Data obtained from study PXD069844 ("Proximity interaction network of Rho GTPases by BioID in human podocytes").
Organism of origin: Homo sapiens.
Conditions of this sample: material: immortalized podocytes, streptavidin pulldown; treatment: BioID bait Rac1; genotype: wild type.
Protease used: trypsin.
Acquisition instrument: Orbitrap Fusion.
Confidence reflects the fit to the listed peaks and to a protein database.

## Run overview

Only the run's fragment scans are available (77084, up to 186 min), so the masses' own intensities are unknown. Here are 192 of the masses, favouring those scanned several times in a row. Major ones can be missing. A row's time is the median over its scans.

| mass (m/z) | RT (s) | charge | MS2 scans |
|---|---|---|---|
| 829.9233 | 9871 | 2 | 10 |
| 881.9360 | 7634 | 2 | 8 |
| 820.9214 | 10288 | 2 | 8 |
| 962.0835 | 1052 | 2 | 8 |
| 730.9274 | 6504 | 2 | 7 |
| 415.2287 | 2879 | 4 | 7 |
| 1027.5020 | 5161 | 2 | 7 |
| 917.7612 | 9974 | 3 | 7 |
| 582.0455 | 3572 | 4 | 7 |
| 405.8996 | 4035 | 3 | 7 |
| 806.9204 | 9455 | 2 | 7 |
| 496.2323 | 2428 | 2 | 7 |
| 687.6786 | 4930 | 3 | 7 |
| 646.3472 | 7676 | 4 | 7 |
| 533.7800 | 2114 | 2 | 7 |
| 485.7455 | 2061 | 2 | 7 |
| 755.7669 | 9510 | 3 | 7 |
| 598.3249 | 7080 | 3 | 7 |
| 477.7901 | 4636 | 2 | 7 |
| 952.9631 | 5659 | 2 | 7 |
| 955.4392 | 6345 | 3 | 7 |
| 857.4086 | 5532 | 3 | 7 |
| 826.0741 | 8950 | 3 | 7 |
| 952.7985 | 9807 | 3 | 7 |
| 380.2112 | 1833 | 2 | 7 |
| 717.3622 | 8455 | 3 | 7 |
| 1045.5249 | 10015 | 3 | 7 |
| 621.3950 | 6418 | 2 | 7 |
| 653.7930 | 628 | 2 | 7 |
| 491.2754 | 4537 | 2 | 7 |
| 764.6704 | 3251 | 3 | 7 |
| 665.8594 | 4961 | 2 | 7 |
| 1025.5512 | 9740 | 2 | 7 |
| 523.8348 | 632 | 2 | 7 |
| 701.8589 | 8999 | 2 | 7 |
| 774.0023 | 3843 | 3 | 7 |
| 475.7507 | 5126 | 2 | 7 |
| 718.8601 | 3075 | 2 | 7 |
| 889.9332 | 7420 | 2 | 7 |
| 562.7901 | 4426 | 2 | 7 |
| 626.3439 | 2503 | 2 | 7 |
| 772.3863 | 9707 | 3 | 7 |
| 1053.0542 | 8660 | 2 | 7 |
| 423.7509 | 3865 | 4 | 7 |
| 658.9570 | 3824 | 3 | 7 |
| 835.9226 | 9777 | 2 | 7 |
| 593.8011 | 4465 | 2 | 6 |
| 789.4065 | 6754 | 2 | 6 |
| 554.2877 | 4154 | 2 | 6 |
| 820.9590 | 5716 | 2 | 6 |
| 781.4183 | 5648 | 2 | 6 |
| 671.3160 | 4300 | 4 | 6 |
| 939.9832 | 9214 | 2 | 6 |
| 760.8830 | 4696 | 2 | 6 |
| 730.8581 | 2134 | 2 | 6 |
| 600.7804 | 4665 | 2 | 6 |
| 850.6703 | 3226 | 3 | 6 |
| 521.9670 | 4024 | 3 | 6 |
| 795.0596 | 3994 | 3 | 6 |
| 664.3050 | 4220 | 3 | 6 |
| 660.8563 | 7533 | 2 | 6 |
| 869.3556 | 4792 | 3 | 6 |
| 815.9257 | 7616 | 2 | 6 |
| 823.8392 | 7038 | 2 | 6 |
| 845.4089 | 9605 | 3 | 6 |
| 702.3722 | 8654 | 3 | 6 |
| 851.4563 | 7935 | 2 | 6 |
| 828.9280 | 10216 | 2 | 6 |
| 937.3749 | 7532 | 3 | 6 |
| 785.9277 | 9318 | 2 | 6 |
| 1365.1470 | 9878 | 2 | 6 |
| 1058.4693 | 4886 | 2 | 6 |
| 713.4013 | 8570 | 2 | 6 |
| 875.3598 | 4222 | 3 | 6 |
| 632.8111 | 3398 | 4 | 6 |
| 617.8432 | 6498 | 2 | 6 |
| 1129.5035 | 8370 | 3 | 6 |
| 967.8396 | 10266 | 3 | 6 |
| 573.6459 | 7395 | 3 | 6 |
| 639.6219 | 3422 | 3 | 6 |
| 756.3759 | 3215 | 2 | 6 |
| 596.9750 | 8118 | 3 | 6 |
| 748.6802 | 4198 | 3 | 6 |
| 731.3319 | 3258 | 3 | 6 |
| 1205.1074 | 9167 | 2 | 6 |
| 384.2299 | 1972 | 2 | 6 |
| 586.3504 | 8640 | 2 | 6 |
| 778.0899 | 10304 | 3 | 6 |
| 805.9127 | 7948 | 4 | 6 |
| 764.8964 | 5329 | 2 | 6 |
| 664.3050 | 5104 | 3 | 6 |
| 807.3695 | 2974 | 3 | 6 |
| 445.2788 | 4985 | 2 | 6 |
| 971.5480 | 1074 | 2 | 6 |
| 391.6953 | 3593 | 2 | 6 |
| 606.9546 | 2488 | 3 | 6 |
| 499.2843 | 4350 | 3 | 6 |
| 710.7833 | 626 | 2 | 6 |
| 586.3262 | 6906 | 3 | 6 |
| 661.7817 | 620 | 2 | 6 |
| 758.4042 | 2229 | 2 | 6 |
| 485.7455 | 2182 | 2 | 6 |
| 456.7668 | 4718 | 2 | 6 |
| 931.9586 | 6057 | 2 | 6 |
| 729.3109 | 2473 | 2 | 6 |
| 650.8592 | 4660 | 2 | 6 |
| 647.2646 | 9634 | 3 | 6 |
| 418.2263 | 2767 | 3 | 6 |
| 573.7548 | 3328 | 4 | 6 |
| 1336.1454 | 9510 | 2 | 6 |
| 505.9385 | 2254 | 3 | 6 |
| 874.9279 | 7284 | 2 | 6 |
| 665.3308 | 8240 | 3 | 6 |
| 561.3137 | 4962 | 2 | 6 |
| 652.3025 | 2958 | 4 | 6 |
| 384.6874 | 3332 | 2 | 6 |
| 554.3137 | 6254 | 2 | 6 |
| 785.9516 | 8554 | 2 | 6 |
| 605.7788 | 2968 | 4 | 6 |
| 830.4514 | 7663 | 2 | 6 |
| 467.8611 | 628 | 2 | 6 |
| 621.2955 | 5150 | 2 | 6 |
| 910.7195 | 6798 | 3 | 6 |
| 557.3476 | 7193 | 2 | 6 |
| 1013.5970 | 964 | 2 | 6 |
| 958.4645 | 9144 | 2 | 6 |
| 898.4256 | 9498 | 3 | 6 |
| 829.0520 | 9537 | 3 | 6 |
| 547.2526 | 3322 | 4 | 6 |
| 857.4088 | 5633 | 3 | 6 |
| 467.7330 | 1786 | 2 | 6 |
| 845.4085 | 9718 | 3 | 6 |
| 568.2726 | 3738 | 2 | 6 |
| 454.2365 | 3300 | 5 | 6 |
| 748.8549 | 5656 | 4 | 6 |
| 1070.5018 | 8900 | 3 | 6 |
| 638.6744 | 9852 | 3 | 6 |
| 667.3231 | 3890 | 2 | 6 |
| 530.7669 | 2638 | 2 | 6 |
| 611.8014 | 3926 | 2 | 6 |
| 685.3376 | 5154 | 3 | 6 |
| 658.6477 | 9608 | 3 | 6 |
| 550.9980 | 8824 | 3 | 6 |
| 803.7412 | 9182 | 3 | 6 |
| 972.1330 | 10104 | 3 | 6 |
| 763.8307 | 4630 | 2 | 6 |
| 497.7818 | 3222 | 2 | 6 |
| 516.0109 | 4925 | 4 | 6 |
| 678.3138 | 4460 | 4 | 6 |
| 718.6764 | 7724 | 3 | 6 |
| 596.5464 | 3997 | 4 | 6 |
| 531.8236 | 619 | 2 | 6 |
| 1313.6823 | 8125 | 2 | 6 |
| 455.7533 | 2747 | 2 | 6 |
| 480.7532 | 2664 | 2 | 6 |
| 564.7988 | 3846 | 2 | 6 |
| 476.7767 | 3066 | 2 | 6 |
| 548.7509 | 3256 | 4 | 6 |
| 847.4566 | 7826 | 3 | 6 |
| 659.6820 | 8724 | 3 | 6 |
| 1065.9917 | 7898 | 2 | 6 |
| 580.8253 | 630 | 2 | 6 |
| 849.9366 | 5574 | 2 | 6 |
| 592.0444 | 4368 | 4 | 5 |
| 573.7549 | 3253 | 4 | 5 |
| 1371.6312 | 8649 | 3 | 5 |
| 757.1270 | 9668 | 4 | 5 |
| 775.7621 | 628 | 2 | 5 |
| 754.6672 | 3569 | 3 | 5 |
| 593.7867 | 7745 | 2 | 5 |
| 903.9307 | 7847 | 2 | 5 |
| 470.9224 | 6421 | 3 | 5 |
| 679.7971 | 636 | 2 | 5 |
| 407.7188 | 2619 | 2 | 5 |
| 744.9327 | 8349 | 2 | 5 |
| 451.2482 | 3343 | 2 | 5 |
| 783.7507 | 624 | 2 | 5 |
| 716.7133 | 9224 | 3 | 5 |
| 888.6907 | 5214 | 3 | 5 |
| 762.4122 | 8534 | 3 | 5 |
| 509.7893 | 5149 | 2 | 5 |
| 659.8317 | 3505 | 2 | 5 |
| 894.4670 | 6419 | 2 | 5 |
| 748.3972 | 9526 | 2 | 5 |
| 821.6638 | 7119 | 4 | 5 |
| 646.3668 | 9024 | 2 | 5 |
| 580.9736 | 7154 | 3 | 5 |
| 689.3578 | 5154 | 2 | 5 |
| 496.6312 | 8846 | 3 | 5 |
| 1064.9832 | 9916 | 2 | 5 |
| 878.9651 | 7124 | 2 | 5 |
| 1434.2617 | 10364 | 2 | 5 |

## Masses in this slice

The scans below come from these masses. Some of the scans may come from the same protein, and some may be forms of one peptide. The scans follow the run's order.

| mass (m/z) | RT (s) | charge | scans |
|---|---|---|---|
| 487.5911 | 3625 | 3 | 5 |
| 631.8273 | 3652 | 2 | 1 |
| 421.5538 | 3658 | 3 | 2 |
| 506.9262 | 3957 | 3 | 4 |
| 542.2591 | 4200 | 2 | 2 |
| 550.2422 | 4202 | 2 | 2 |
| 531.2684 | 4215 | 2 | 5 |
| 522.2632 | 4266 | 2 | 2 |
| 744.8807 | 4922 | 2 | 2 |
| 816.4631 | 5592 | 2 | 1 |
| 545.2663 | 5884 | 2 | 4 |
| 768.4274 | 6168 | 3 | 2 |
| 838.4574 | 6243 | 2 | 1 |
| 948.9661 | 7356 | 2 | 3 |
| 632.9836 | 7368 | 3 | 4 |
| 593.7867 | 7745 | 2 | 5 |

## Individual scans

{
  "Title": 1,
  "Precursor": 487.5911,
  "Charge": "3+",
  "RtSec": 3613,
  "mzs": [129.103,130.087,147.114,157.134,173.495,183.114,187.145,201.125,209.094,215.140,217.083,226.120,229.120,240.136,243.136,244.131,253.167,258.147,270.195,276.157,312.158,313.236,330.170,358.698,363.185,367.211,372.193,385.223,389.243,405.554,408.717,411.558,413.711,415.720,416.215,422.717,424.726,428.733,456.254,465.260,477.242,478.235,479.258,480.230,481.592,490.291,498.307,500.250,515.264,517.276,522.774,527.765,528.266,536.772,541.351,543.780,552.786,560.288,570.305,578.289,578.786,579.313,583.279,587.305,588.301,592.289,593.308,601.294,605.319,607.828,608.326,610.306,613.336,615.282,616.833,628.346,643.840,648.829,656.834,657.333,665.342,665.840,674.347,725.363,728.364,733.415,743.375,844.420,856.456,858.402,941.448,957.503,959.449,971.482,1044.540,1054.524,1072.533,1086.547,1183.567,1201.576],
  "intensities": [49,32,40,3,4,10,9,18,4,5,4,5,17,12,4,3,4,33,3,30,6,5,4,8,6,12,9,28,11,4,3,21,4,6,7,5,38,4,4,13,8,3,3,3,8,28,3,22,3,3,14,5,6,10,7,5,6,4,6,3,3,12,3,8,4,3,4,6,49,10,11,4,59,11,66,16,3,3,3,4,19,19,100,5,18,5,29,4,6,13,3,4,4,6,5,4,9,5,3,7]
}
Top hit: LDLRDDKDTIEK, very strong, 99%
Ions assigned:
mz,ion
674.347,y11++
616.833,y10++
613.336,b5
605.319,y5
129.103,y1-H2O
147.114,y1
424.726,y7++
258.147,y2-H2O
130.087,y1-NH3
276.157,y2
385.223,int(DLR)
490.291,y4
500.250,int(DLRD)
411.558,y10+++
665.840,y11-H2O++ isotope
665.342,y11-H2O++
201.125,a2
728.364,b6
229.120,b2
367.211,y6++
608.326,y10-H2O++ isotope
389.243,y3
607.828,y10-H2O++
536.772,b9++
187.145,int(TI-CO)
1072.533,b9
358.698,y6-NH3++
481.592,precursor-H2O+++
587.305,y5-H2O
477.242,b8-H2O++
416.215,y7-NH3++
312.158,int(DTI-H2O)
856.456,b7
528.266,b9-H2O++ isotope
971.482,b8
415.720,y7-H2O++
527.765,b9-H2O++
733.415,y6
215.140,int(TI)
1044.540,a9
560.288,y9++
428.733,b7++
217.083,int(DT)
593.308,b10++
243.136,int(IE)
330.170,int(DTI)
1054.524,b9-H2O
244.131,int(DK)
498.307,b4
515.264,int(RDDK)
648.829,b11-H2O++
270.195,int(LR)

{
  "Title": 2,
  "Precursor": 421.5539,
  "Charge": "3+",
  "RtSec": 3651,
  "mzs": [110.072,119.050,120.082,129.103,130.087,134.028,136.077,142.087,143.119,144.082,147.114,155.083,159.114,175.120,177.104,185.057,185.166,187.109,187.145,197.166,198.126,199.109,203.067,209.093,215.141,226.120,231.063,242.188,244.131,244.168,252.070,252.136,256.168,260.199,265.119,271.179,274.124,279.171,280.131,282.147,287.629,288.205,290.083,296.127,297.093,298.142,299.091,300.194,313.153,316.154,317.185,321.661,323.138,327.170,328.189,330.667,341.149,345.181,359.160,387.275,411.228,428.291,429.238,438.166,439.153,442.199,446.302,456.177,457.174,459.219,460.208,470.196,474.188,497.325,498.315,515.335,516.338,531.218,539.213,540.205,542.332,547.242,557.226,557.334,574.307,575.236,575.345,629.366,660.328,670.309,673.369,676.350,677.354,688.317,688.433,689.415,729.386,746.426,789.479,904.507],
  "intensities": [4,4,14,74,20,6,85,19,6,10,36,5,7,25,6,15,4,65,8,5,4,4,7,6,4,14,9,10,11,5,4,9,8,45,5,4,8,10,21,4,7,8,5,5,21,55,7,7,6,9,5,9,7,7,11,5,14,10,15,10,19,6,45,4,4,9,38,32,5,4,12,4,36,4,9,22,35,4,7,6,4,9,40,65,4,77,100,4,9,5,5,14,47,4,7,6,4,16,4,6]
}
Top hit: DDKDTIEK[Carboxymethyl]LK, moderate, 75%
Ions assigned:
mz,ion
575.345,y4
575.236,b5
129.103,y1-H2O
557.334,y4-H2O
260.199,y2
429.238,int(IEK[Carboxymethyl])
557.226,b5-H2O
446.302,y3
474.188,b4
147.114,y1
456.177,b4-H2O
130.087,y1-NH3
411.228,int(IEK[Carboxymethyl]-H2O)
359.160,b3
341.149,b3-H2O
460.208,int(DKDT)
279.171,y4-H2O++
242.188,y2-H2O
345.181,int(KDT)
231.063,b2
547.242,a5
660.328,a6
203.067,a2
688.433,y5
327.170,int(KDT-H2O)
904.507,y7
428.291,y3-H2O
670.309,b6-H2O
688.317,b6
789.479,y6
215.141,y3-NH3++

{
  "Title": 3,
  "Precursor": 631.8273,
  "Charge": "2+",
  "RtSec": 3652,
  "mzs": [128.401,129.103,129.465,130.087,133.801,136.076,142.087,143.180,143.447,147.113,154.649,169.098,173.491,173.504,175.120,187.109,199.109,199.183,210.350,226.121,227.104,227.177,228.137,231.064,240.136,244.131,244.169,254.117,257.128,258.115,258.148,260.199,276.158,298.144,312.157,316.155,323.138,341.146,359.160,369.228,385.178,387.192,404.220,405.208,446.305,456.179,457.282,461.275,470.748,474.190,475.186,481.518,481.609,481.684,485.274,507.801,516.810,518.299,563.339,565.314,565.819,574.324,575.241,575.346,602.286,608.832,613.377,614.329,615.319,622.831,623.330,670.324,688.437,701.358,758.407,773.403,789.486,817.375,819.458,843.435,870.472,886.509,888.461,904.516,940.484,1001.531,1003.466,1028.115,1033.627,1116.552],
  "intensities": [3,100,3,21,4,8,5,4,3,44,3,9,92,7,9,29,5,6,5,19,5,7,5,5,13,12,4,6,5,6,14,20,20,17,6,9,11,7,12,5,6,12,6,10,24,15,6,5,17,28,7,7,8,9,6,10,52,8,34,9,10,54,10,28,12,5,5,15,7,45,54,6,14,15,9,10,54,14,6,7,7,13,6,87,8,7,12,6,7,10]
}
Top hit: DDKDTIEK[Carboxymethyl]LK, moderate, 75%
Ions assigned:
mz,ion
129.103,y1-H2O
904.516,y7
789.486,y6
574.324,y9++
623.330,precursor-NH3++
516.810,y8++
622.831,precursor-H2O++
147.113,y1
474.190,b4
575.346,y4
446.305,y3
130.087,y1-NH3
260.199,y2
298.144,int(EK[Carboxymethyl]-H2O)
456.179,b4-H2O
688.437,y5
817.375,b7
886.509,y7-H2O
1003.466,b8
244.131,int(DK)
359.160,b3
1116.552,b9
575.241,b5
507.801,y8-H2O++
565.819,y9-NH3++
565.314,y9-H2O++
316.155,int(EK[Carboxymethyl])
341.146,b3-H2O
670.324,b6-H2O
231.064,b2

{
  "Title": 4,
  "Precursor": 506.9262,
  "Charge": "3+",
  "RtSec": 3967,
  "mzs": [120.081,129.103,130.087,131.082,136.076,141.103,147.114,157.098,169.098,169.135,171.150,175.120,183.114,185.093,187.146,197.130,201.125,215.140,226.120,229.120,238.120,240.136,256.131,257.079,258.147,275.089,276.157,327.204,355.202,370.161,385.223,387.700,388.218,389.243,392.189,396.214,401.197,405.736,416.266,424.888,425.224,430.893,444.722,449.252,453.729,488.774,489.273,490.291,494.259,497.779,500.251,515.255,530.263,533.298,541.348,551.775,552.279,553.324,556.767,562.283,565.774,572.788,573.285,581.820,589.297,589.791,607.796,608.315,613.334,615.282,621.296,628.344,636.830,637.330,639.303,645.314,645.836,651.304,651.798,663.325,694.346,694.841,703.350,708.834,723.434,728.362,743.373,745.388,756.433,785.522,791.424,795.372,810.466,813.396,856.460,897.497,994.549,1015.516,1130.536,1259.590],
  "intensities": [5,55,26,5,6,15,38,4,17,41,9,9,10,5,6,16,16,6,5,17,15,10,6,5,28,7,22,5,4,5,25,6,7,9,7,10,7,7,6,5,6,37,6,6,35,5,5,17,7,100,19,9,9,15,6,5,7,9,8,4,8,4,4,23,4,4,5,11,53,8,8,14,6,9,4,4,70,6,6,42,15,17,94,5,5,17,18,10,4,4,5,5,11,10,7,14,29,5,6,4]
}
Top hit: none found

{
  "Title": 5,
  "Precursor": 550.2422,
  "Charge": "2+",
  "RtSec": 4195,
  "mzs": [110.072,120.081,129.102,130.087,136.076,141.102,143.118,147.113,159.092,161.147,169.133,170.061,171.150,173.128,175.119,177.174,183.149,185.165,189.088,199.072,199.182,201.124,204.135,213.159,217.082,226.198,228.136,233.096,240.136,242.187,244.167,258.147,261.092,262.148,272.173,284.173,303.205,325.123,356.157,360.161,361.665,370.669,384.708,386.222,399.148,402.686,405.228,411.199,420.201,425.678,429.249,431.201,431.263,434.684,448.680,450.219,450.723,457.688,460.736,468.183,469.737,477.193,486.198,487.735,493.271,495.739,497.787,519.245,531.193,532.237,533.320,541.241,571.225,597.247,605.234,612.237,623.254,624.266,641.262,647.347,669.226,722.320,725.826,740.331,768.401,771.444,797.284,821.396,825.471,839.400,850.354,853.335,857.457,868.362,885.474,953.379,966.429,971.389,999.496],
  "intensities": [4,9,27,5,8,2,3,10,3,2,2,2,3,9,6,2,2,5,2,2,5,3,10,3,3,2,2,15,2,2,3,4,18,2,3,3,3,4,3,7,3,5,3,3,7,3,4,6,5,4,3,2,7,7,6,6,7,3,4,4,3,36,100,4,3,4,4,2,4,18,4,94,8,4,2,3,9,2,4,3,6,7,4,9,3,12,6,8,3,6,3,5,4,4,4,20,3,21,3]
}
Top hit: C[Carboxymethyl]VVVGDGAVGK + a calcium ion in place of two protons (+37.947 Da) (site open), strong, 90%
Ions assigned:
mz,ion
541.241,precursor-H2O++
129.102,y1-H2O
953.379,b10
261.092,b2
233.096,a2
147.113,y1
204.135,y2
740.331,y8
623.254,y7-H2O
821.396,y9-H2O
431.263,y5
360.161,b3
722.320,y8-H2O
411.199,y9-H2O++
797.284,b8
669.226,b6
839.400,y9
420.201,y9++
130.087,y1-NH3
370.669,y8++
460.736,y10-H2O++
641.262,y7
469.737,y10++
303.205,y3
361.665,y8-H2O++
228.136,int(GAV)

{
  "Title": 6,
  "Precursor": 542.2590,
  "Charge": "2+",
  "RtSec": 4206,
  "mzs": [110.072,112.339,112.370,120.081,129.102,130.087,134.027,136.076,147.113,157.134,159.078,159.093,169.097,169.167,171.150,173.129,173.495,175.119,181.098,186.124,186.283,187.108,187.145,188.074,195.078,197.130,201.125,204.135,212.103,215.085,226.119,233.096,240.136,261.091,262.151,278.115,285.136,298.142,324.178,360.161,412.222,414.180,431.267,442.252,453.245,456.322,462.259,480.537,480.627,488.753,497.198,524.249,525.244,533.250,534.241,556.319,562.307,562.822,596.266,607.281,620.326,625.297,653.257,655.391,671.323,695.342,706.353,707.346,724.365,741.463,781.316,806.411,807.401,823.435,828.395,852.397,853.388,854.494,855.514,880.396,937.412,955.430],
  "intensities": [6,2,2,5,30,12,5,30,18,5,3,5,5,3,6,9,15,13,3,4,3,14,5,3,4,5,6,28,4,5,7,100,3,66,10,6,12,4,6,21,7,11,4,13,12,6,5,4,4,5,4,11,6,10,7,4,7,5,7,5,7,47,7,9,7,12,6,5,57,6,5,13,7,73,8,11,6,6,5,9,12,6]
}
Against scan 5, this peptide measures about 15.97 Da lighter. Shared peaks include that scan's b2, b3, y1, y2 and y5. Moved by the same mass: scan 5's b6 to 653.257, b8 to 781.316, b10 to 937.412, y7 to 625.297, y8 to 724.365.
Top hit: C[Carboxymethyl]VVVGDGAVGK + a sodium ion in place of a proton (+21.982 Da) (site open), strong, 90%
Ions assigned:
mz,ion
233.096,a2
823.435,y9
261.091,b2
724.365,y8
625.297,y7
129.102,y1-H2O
204.135,y2
360.161,b3
147.113,y1
187.108,y2-NH3
806.411,y9-NH3
453.245,y10-NH3++
130.087,y1-NH3
937.412,b10
852.397,a9
533.250,precursor-H2O++
880.396,b9
653.257,b6
412.222,y9++
706.353,y8-H2O
134.027,a1
607.281,y7-H2O
781.316,b8
707.346,y8-NH3
186.124,y2-H2O
431.267,y5

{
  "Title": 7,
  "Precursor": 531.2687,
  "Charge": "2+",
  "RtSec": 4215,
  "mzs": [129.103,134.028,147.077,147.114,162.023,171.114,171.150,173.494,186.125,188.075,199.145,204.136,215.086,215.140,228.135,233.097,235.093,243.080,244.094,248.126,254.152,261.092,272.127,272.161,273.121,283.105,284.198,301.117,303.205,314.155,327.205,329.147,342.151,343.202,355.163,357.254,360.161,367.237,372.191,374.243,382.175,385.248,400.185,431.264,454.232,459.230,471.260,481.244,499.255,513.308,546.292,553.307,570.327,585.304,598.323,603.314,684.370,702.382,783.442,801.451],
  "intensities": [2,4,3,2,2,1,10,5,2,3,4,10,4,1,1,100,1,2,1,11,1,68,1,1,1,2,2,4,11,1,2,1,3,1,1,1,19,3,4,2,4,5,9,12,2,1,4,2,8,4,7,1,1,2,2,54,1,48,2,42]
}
Relative to scan 6, this peptide measures about 21.98 Da lighter. Shared peaks include that scan's b2, b3, y1, y2 and y5. Shifted by that mass: that scan's y7 to 603.314, y8 to 702.382, y9 to 801.451.
Top hit: C[Carboxymethyl]VVVGDGAVGK, very strong, 99%
Ions assigned:
mz,ion
233.097,a2
261.092,b2
603.314,y7
702.382,y8
801.451,y9
360.161,b3
431.264,y5
303.205,y3
204.136,y2
171.150,int(VV-CO)
546.292,y6
134.028,a1
199.145,int(VV)
301.117,int(GDGA)
342.151,b3-H2O
243.080,b2-H2O
129.103,y1-H2O
374.243,y4
186.125,y2-H2O
147.114,y1
585.304,y7-H2O
783.442,y9-H2O
228.135,int(GAV)
244.094,int(DGA)
459.230,b4
684.370,y8-H2O
171.114,int(AV)
272.127,int(VGD)
329.147,int(VGDG)

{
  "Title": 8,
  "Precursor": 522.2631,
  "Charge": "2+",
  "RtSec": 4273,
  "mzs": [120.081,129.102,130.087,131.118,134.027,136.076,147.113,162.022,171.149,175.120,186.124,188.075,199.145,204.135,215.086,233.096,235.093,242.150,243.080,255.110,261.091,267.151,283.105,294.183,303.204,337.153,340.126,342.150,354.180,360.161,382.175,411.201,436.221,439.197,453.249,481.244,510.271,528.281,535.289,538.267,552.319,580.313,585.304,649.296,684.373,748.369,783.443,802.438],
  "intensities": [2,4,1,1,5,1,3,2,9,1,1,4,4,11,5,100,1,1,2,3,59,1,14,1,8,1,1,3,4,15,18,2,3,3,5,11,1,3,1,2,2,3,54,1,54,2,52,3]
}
Relative to scan 7, this peptide measures about 18.01 Da lighter. The peaks in common include that scan's b2, b3, y1, y2 and y3. Moved by the same mass: that scan's y6 to 528.281, y7 to 585.304, y8 to 684.373, y9 to 783.443.
Top hit: C[Carboxymethyl]VVVGD[Dehydrated]GAVGK, strong, 85%
Ions assigned:
mz,ion
233.096,a2
261.091,b2
684.373,y8
585.304,y7
783.443,y9
360.161,b3
283.105,int(GD[Dehydrated]GA)
204.135,y2
171.149,int(VV-CO)
303.204,y3
134.027,a1
129.102,y1-H2O
199.145,int(VV)
147.113,y1
528.281,y6
342.150,b3-H2O
243.080,b2-H2O
130.087,y1-NH3
186.124,y2-H2O
510.271,y6-H2O

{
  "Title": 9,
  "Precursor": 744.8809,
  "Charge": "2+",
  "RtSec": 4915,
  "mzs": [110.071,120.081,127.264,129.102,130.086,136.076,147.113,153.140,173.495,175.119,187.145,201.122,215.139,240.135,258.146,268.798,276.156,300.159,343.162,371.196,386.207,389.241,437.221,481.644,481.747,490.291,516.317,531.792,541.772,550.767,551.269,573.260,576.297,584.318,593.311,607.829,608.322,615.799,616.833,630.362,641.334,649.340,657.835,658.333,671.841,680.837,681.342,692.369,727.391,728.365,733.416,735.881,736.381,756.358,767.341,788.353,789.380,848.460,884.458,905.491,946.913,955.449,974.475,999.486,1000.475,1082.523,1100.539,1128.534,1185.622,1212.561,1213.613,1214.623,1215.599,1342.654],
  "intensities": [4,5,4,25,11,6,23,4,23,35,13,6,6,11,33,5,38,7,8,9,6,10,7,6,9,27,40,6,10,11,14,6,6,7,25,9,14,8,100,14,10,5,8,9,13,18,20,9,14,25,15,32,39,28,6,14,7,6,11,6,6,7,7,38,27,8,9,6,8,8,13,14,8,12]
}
Against scan 1, this peptide measures about 28.00 Da heavier. Shared peaks include scan 1's y1, y2, y3, y4, y6 and y10++. Shifted by that mass: scan 1's b5 to 641.334, b6 to 756.358, b7 to 884.458, b8 to 999.486, b9 to 1100.539.
Top hit: [Formyl]-LDLRDDKDTIEK, strong, 85%
Ions assigned:
mz,ion
616.833,y10++
736.381,precursor-NH3++
276.156,y2
999.486,b8
258.146,y2-H2O
735.881,precursor-H2O++
756.358,b6
490.291,y4
728.365,a6
129.102,y1-H2O
147.113,y1
733.416,y6
608.322,y10-NH3++
551.269,b9++ isotope
1214.623,y10-H2O
1213.613,b10
671.841,b11++
187.145,int(TI-CO)
1342.654,b11
550.767,b9++
884.458,b7
130.086,y1-NH3
541.772,b9-H2O++
389.241,y3
641.334,b5
607.829,y10-H2O++
1100.539,b9
1082.523,b9-H2O
1185.622,a10
215.139,int(TI)

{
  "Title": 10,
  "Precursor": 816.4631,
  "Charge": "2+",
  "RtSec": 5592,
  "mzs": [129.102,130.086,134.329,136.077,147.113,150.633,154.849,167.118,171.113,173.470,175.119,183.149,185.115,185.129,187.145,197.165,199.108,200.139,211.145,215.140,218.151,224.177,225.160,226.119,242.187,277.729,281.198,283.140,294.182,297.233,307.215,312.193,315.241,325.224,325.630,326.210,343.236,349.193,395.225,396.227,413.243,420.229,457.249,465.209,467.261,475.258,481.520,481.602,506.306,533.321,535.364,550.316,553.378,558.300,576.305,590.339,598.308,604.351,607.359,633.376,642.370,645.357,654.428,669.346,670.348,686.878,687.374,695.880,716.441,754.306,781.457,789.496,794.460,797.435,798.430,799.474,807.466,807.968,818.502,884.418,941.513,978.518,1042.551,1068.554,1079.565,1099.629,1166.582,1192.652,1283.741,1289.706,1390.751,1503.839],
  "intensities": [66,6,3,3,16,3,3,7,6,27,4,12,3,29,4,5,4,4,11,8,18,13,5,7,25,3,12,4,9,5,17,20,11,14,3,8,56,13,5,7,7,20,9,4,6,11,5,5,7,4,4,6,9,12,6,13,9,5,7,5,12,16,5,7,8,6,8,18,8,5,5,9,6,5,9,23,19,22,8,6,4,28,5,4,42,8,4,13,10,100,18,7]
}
Top hit: KLTPITYPQGLAMAK, very strong, 99%
Ions assigned:
mz,ion
1289.706,y12
129.102,y1-H2O
343.236,b3
1079.565,y10
185.129,int(LA)
978.518,y9
242.187,b2
799.474,b7-H2O
807.968,precursor-NH3++
420.229,y4
312.193,int(LTP)
807.466,precursor-H2O++
1390.751,y13
218.151,y2
695.880,y13++
147.113,y1
645.357,y12++
325.224,b3-H2O
349.193,y3
590.339,y6
224.177,b2-H2O
1192.652,y11
642.370,b12++
183.149,int(PI-CO)
315.241,a3
211.145,int(PI)
475.258,int(PITY)
1283.741,b12
598.308,int(PQGLAM)
553.378,b5
294.182,int(LTP-H2O)
798.430,y8-NH3
215.140,int(LT)
1099.629,b10
687.374,y13-NH3++
326.210,b3-NH3
396.227,int(PQGL)
226.119,int(PQ)
413.243,int(TPIT)
1503.839,y14
130.086,y1-NH3
550.316,b10++
171.113,int(GL)
686.878,y13-H2O++
654.428,b6
633.376,b12-H2O++
225.160,b2-NH3
200.139,y2-H2O
199.108,int(TP)
533.321,y5
187.145,int(LT-CO)
535.364,b5-H2O
136.077,imm(Y)

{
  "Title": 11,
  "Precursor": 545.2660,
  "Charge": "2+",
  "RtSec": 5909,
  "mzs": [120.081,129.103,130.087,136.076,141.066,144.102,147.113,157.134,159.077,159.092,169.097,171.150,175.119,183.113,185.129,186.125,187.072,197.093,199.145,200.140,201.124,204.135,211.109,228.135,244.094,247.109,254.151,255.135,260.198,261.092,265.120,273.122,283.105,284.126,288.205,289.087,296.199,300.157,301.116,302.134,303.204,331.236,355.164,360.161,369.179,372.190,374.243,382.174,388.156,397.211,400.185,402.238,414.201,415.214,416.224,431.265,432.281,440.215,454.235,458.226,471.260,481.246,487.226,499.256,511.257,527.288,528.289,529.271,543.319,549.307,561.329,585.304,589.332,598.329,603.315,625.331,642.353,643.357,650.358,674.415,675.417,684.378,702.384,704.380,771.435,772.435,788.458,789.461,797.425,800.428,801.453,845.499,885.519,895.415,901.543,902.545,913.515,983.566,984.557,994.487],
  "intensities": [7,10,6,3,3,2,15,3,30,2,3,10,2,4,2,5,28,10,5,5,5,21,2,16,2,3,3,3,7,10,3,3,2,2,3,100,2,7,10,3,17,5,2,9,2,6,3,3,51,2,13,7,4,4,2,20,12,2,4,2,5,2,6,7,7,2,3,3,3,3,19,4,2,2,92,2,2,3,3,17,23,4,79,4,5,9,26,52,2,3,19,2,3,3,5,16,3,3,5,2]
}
Relative to scan 7, the neutral mass is about 27.99 Da heavier. Recurring here: that scan's y1, y2, y3, y4, y5, y7, y8 and y9. Shifted by that mass: scan 7's b2 to 289.087, b3 to 388.156, b4 to 487.226.
Top hit: [Formyl]-C[Carboxymethyl]VVVGDGAVGK, strong, 90%
Ions assigned:
mz,ion
289.087,b2
603.315,y7
702.384,y8
388.156,b3
204.135,y2
431.265,y5
801.453,y9
303.204,y3
228.135,int(GAV)
147.113,y1
261.092,a2
171.150,int(VV-CO)
129.103,y1-H2O
301.116,int(GDGA)
360.161,a3
130.087,y1-NH3
487.226,b4
186.125,y2-H2O
199.145,int(VV)
684.378,y8-H2O
585.304,y7-H2O
529.271,y6-NH3
374.243,y4
244.094,int(DGA)

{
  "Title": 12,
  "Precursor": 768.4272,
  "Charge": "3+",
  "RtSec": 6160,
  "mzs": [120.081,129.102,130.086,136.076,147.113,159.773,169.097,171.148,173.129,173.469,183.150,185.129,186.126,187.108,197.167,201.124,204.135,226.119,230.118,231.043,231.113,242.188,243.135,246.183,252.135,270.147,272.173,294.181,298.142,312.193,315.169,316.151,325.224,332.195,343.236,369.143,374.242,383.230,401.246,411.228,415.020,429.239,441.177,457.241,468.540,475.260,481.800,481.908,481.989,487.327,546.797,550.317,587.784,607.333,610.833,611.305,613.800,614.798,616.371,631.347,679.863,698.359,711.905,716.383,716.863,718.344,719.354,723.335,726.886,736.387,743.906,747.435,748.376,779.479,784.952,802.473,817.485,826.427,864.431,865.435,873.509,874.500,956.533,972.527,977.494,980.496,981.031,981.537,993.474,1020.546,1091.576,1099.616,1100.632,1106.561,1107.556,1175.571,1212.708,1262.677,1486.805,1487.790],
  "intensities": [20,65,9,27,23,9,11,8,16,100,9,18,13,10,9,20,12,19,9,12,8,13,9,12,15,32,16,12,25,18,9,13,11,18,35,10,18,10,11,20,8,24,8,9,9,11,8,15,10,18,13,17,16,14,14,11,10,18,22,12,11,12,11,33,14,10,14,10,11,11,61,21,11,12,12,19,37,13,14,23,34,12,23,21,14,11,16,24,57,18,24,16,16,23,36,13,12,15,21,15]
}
Relative to scan 10, this peptide measures about 671.35 Da heavier. Shared peaks include that scan's b2, b3, b10, b10++ and y1. Shifted by that mass, divided by the ion's charge: that scan's y3 to 1020.546 (y9 here), y4 to 1091.576 (y10 here), y12++ to 981.031 (y18++ here).
Top hit: KLTPITYPQGLAM[Oxidation]AK[Carboxymethyl]EIGAVK, moderate, 75%
Ions assigned:
mz,ion
129.102,y1-H2O
743.906,y14++
817.485,b7
343.236,b3
873.509,y8
136.076,imm(Y)
1091.576,y10
429.239,int(K[Carboxymethyl]EI)
981.537,y18++ isotope
147.113,y1
616.371,y6
972.527,y18-NH3++
1486.805,y14
411.228,int(K[Carboxymethyl]EI-H2O)
802.473,y7
1020.546,y9
374.242,y4
312.193,int(LTP)
487.327,y5
550.317,b10++
981.031,y18++
1099.616,b10
242.188,b2
294.181,int(LTP-H2O)
246.183,y2
1212.708,b11
631.347,y12++
711.905,y14-CH4SO++
325.224,b3-H2O
475.260,int(PITY)
130.086,y1-NH3

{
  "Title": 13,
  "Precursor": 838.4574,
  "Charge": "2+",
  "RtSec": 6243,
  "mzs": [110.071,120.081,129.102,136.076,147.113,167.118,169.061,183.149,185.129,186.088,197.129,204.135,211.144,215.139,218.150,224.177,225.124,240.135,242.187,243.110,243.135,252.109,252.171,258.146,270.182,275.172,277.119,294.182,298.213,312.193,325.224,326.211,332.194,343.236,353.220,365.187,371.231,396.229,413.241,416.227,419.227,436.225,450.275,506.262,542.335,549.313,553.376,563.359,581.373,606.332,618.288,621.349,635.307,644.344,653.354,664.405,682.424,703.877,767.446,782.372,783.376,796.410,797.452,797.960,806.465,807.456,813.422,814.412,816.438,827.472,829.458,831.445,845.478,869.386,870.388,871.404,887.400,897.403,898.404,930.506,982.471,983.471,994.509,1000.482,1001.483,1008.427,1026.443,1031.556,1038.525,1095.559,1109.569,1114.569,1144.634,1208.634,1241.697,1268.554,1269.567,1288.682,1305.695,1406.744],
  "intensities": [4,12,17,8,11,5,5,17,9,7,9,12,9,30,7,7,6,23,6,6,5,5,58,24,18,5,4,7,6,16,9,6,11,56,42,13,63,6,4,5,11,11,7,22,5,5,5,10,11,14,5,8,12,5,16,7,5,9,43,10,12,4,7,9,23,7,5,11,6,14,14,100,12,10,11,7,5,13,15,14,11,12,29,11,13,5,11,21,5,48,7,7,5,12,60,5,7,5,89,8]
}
Top hit: [Formyl]-KLTPITYPQGLAM[Oxidation]AK, moderate, 75%; alternatively K[Formyl]LTPITYPQGLAM[Oxidation]AK, very weak, 10%
Too few site-determining ions to place the modification firmly.
Ions assigned (best match):
mz,ion
831.445,y8
1305.695,y12
371.231,b3
1241.697,y12-CH4SO
252.171,b2-H2O
343.236,a3
1095.559,y10
767.446,y8-CH4SO
353.220,b3-H2O
215.139,int(LT)
994.509,y9
806.465,precursor-CH4SO++
1031.556,y10-CH4SO
270.182,b2
183.149,int(PI-CO)
129.102,a1
653.354,y12++
312.193,int(LTP)
829.458,precursor-H2O++
930.506,y9-CH4SO
827.472,b7-H2O
606.332,y6
365.187,y3
845.478,b7
1208.634,y11
147.113,y1
436.225,y4
814.412,y8-NH3
581.373,b5
563.359,b5-H2O
211.144,int(PI)
185.129,int(LA)
703.877,y13++
197.129,int(LT-H2O)
136.076,imm(Y)
1406.744,y13
621.349,y12-CH4SO++
218.150,y2
664.405,b6-H2O
294.182,int(LTP-H2O)
186.088,int(QG)
450.275,b4-H2O
242.187,a2
396.229,int(PQGL)
549.313,y5
542.335,y6-CH4SO
1288.682,y12-NH3
416.227,y8++
553.376,a5
644.344,y12-H2O++
682.424,b6
413.241,int(TPIT)

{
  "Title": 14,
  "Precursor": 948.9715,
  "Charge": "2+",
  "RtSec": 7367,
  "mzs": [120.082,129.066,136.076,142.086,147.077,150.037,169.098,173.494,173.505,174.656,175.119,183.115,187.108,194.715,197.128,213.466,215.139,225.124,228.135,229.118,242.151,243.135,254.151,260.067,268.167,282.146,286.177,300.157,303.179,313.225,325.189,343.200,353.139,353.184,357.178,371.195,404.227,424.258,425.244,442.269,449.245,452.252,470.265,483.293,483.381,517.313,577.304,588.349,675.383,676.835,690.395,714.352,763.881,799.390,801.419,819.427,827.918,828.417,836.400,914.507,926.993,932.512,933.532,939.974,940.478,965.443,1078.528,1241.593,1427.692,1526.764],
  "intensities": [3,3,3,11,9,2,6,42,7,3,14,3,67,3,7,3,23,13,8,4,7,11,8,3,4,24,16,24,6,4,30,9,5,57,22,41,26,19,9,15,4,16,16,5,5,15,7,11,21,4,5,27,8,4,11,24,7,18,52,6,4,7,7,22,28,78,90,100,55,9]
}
Top hit: EIGAVK[Carboxymethyl]YLEC[Carboxymethyl]SALTQR, moderate, 75%
Ions assigned:
mz,ion
1241.593,y10
1078.528,y9
965.443,y8
353.184,b4-H2O
1427.692,y11
836.400,y7
371.195,b4
940.478,precursor-NH3++
714.352,y11++
404.227,y3
282.146,b3-H2O
819.427,b7
300.157,b3
215.139,a2
939.974,precursor-H2O++
675.383,y6
452.252,b5-H2O
470.265,b5
286.177,int(VK[Carboxymethyl])
517.313,y4
442.269,a5
175.119,y1
225.124,b2-H2O
801.419,b7-H2O
588.349,y5
243.135,b2
343.200,a4
1526.764,y12
228.135,int(GAV)
763.881,y12++
932.512,b8
827.918,y14++
242.151,int(IGA)
303.179,y2
914.507,b8-H2O
449.245,int(VK[Carboxymethyl]Y)
136.076,imm(Y)
129.066,int(GA)

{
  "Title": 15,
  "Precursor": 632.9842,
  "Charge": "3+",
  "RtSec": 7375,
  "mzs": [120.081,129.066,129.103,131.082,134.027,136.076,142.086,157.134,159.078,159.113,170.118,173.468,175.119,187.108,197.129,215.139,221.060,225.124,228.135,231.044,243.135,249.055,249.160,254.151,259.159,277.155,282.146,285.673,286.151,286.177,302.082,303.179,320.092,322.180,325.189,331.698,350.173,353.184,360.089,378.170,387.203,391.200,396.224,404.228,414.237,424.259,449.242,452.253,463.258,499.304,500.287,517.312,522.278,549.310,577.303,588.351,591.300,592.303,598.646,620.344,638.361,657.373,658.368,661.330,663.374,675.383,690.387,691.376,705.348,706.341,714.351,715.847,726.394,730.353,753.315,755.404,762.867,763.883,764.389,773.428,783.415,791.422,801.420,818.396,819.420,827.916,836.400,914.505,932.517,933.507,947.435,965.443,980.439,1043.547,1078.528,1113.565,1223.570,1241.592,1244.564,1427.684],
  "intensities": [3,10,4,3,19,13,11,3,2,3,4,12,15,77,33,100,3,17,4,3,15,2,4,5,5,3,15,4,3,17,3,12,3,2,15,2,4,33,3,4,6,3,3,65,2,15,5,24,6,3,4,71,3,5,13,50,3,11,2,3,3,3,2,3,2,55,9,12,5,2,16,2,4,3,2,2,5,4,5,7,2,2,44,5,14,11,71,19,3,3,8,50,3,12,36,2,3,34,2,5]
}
Top hit: EIGAVK[Carboxymethyl]YLEC[Carboxymethyl]SALTQR, moderate, 75%
Ions assigned:
mz,ion
215.139,a2
836.400,y7
517.312,y4
404.228,y3
675.383,y6
965.443,y8
588.351,y5
801.420,b7-H2O
1078.528,y9
1241.592,y10
353.184,b4-H2O
452.253,b5-H2O
914.505,b8-H2O
225.124,b2-H2O
286.177,int(VK[Carboxymethyl])
714.351,y11++
243.135,b2
282.146,b3-H2O
175.119,y1
136.076,imm(Y)
1043.547,b9-H2O
303.179,y2
592.303,int(K[Carboxymethyl]YLE)
827.916,y14++
129.066,int(GA)
947.435,y8-H2O
463.258,int(K[Carboxymethyl]YL)
387.203,y3-NH3
449.242,int(VK[Carboxymethyl]Y)
818.396,y7-H2O
1427.684,y11
764.389,y12++ isotope
705.348,y11-H2O++
259.159,y4++
763.883,y12++
228.135,int(GAV)
249.160,int(YL-CO)
350.173,int(K[Carboxymethyl]Y)
500.287,y4-NH3
285.673,y5-H2O++
657.373,y6-H2O
302.082,int(C[Carboxymethyl]SA-H2O)
131.082,int(SA-CO)
231.044,int(C[Carboxymethyl]S-H2O)
932.517,b8
221.060,int(C[Carboxymethyl]S-CO)
286.151,y2-NH3
638.361,b6-H2O
1223.570,y10-H2O
320.092,int(C[Carboxymethyl]SA)
499.304,y4-H2O
277.155,int(YL)
522.278,b9-H2O++
414.237,int(GAVK[Carboxymethyl])
322.180,int(K[Carboxymethyl]Y-CO)
249.055,int(C[Carboxymethyl]S)
159.078,int(SA)

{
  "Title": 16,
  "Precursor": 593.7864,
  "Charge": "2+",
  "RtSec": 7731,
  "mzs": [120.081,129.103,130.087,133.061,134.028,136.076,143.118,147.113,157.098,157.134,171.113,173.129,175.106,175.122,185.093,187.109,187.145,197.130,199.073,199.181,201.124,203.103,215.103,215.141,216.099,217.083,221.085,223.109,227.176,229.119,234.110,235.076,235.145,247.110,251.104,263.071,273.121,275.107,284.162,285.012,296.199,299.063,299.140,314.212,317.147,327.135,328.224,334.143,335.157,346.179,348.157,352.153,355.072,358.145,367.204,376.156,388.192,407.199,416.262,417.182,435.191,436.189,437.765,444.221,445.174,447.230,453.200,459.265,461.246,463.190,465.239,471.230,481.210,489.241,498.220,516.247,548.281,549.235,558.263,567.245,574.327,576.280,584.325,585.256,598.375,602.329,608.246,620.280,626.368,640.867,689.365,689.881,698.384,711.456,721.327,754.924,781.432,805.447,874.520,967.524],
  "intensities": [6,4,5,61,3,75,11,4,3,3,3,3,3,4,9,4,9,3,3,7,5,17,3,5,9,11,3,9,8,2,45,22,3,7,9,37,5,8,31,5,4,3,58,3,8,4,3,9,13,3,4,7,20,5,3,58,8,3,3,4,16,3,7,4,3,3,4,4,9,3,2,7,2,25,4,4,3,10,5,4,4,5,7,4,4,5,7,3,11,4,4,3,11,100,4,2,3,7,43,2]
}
Top hit: TC[Carboxymethyl]LLISYTTN, very strong, 99%
Ions assigned:
mz,ion
136.076,imm(Y)
133.061,y1
376.156,b3
234.110,y2
263.071,b2
489.241,b4
235.076,a2
335.157,y3
217.083,y2-NH3
216.099,y2-H2O
461.246,a4
334.143,int(SYT-H2O)
317.147,y3-H2O
388.192,int(C[Carboxymethyl]LL)
352.153,int(SYT)
471.230,b4-H2O
358.145,b3-H2O
602.329,b5
348.157,a3
498.220,y4
689.365,b6
296.199,int(LIS-H2O)
585.256,y5
453.200,int(SYTT)
574.327,a5
567.245,y5-H2O
314.212,int(LIS)
465.239,int(ISYT)

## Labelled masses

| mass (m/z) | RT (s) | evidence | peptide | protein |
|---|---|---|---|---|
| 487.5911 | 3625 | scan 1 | LDLRDDKDTIEK | RAC1 (or a close relative) |
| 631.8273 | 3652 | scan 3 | DDKDTIEK[Carboxymethyl]LK (uncertain) | RAC1 (or a close relative), if the peptide is right |
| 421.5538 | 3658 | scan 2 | DDKDTIEK[Carboxymethyl]LK (uncertain) | RAC1 (or a close relative), if the peptide is right |
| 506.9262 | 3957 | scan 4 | unassigned | - |
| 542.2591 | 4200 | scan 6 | C[Carboxymethyl]VVVGDGAVGK and a sodium ion in place of a proton (+21.982 Da), position not fixed by the fragments | RAC1 (or a close relative) |
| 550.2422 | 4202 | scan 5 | C[Carboxymethyl]VVVGDGAVGK with a calcium ion in place of two protons (+37.947 Da); the site is not settled | RAC1 (or a close relative) |
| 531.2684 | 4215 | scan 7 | C[Carboxymethyl]VVVGDGAVGK | RAC1 (or a close relative) |
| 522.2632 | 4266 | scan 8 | C[Carboxymethyl]VVVGD[Dehydrated]GAVGK | RAC1 (or a close relative) |
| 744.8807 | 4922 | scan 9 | [Formyl]-LDLRDDKDTIEK | RAC1 (or a close relative) |
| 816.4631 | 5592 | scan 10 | KLTPITYPQGLAMAK | RAC1 |
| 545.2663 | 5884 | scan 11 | [Formyl]-C[Carboxymethyl]VVVGDGAVGK | RAC1 (or a close relative) |
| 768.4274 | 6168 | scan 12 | KLTPITYPQGLAM[Oxidation]AK[Carboxymethyl]EIGAVK (uncertain) | RAC1, if the peptide is right |
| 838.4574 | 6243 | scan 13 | [Formyl]-KLTPITYPQGLAM[Oxidation]AK (site uncertain) | RAC1 |
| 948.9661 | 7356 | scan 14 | EIGAVK[Carboxymethyl]YLEC[Carboxymethyl]SALTQR (uncertain) | RAC1, if the peptide is right |
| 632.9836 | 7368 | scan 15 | EIGAVK[Carboxymethyl]YLEC[Carboxymethyl]SALTQR (uncertain) | RAC1, if the peptide is right |
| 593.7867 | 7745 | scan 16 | TC[Carboxymethyl]LLISYTTN | RAC1 (or a close relative) |

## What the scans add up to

- Scans 1, 5, 6, 7, 8, 9, 10, 11, 13 and 16: 4 peptides of Ras-related C3 botulinum toxin substrate 1 (RAC1, P63000). These scans cover residues 6-26, 117-128 and 133-147 of its 192 residues. 3 of the peptides could also come from a close relative. Scans 2, 3, 12, 14 and 15 may belong here too.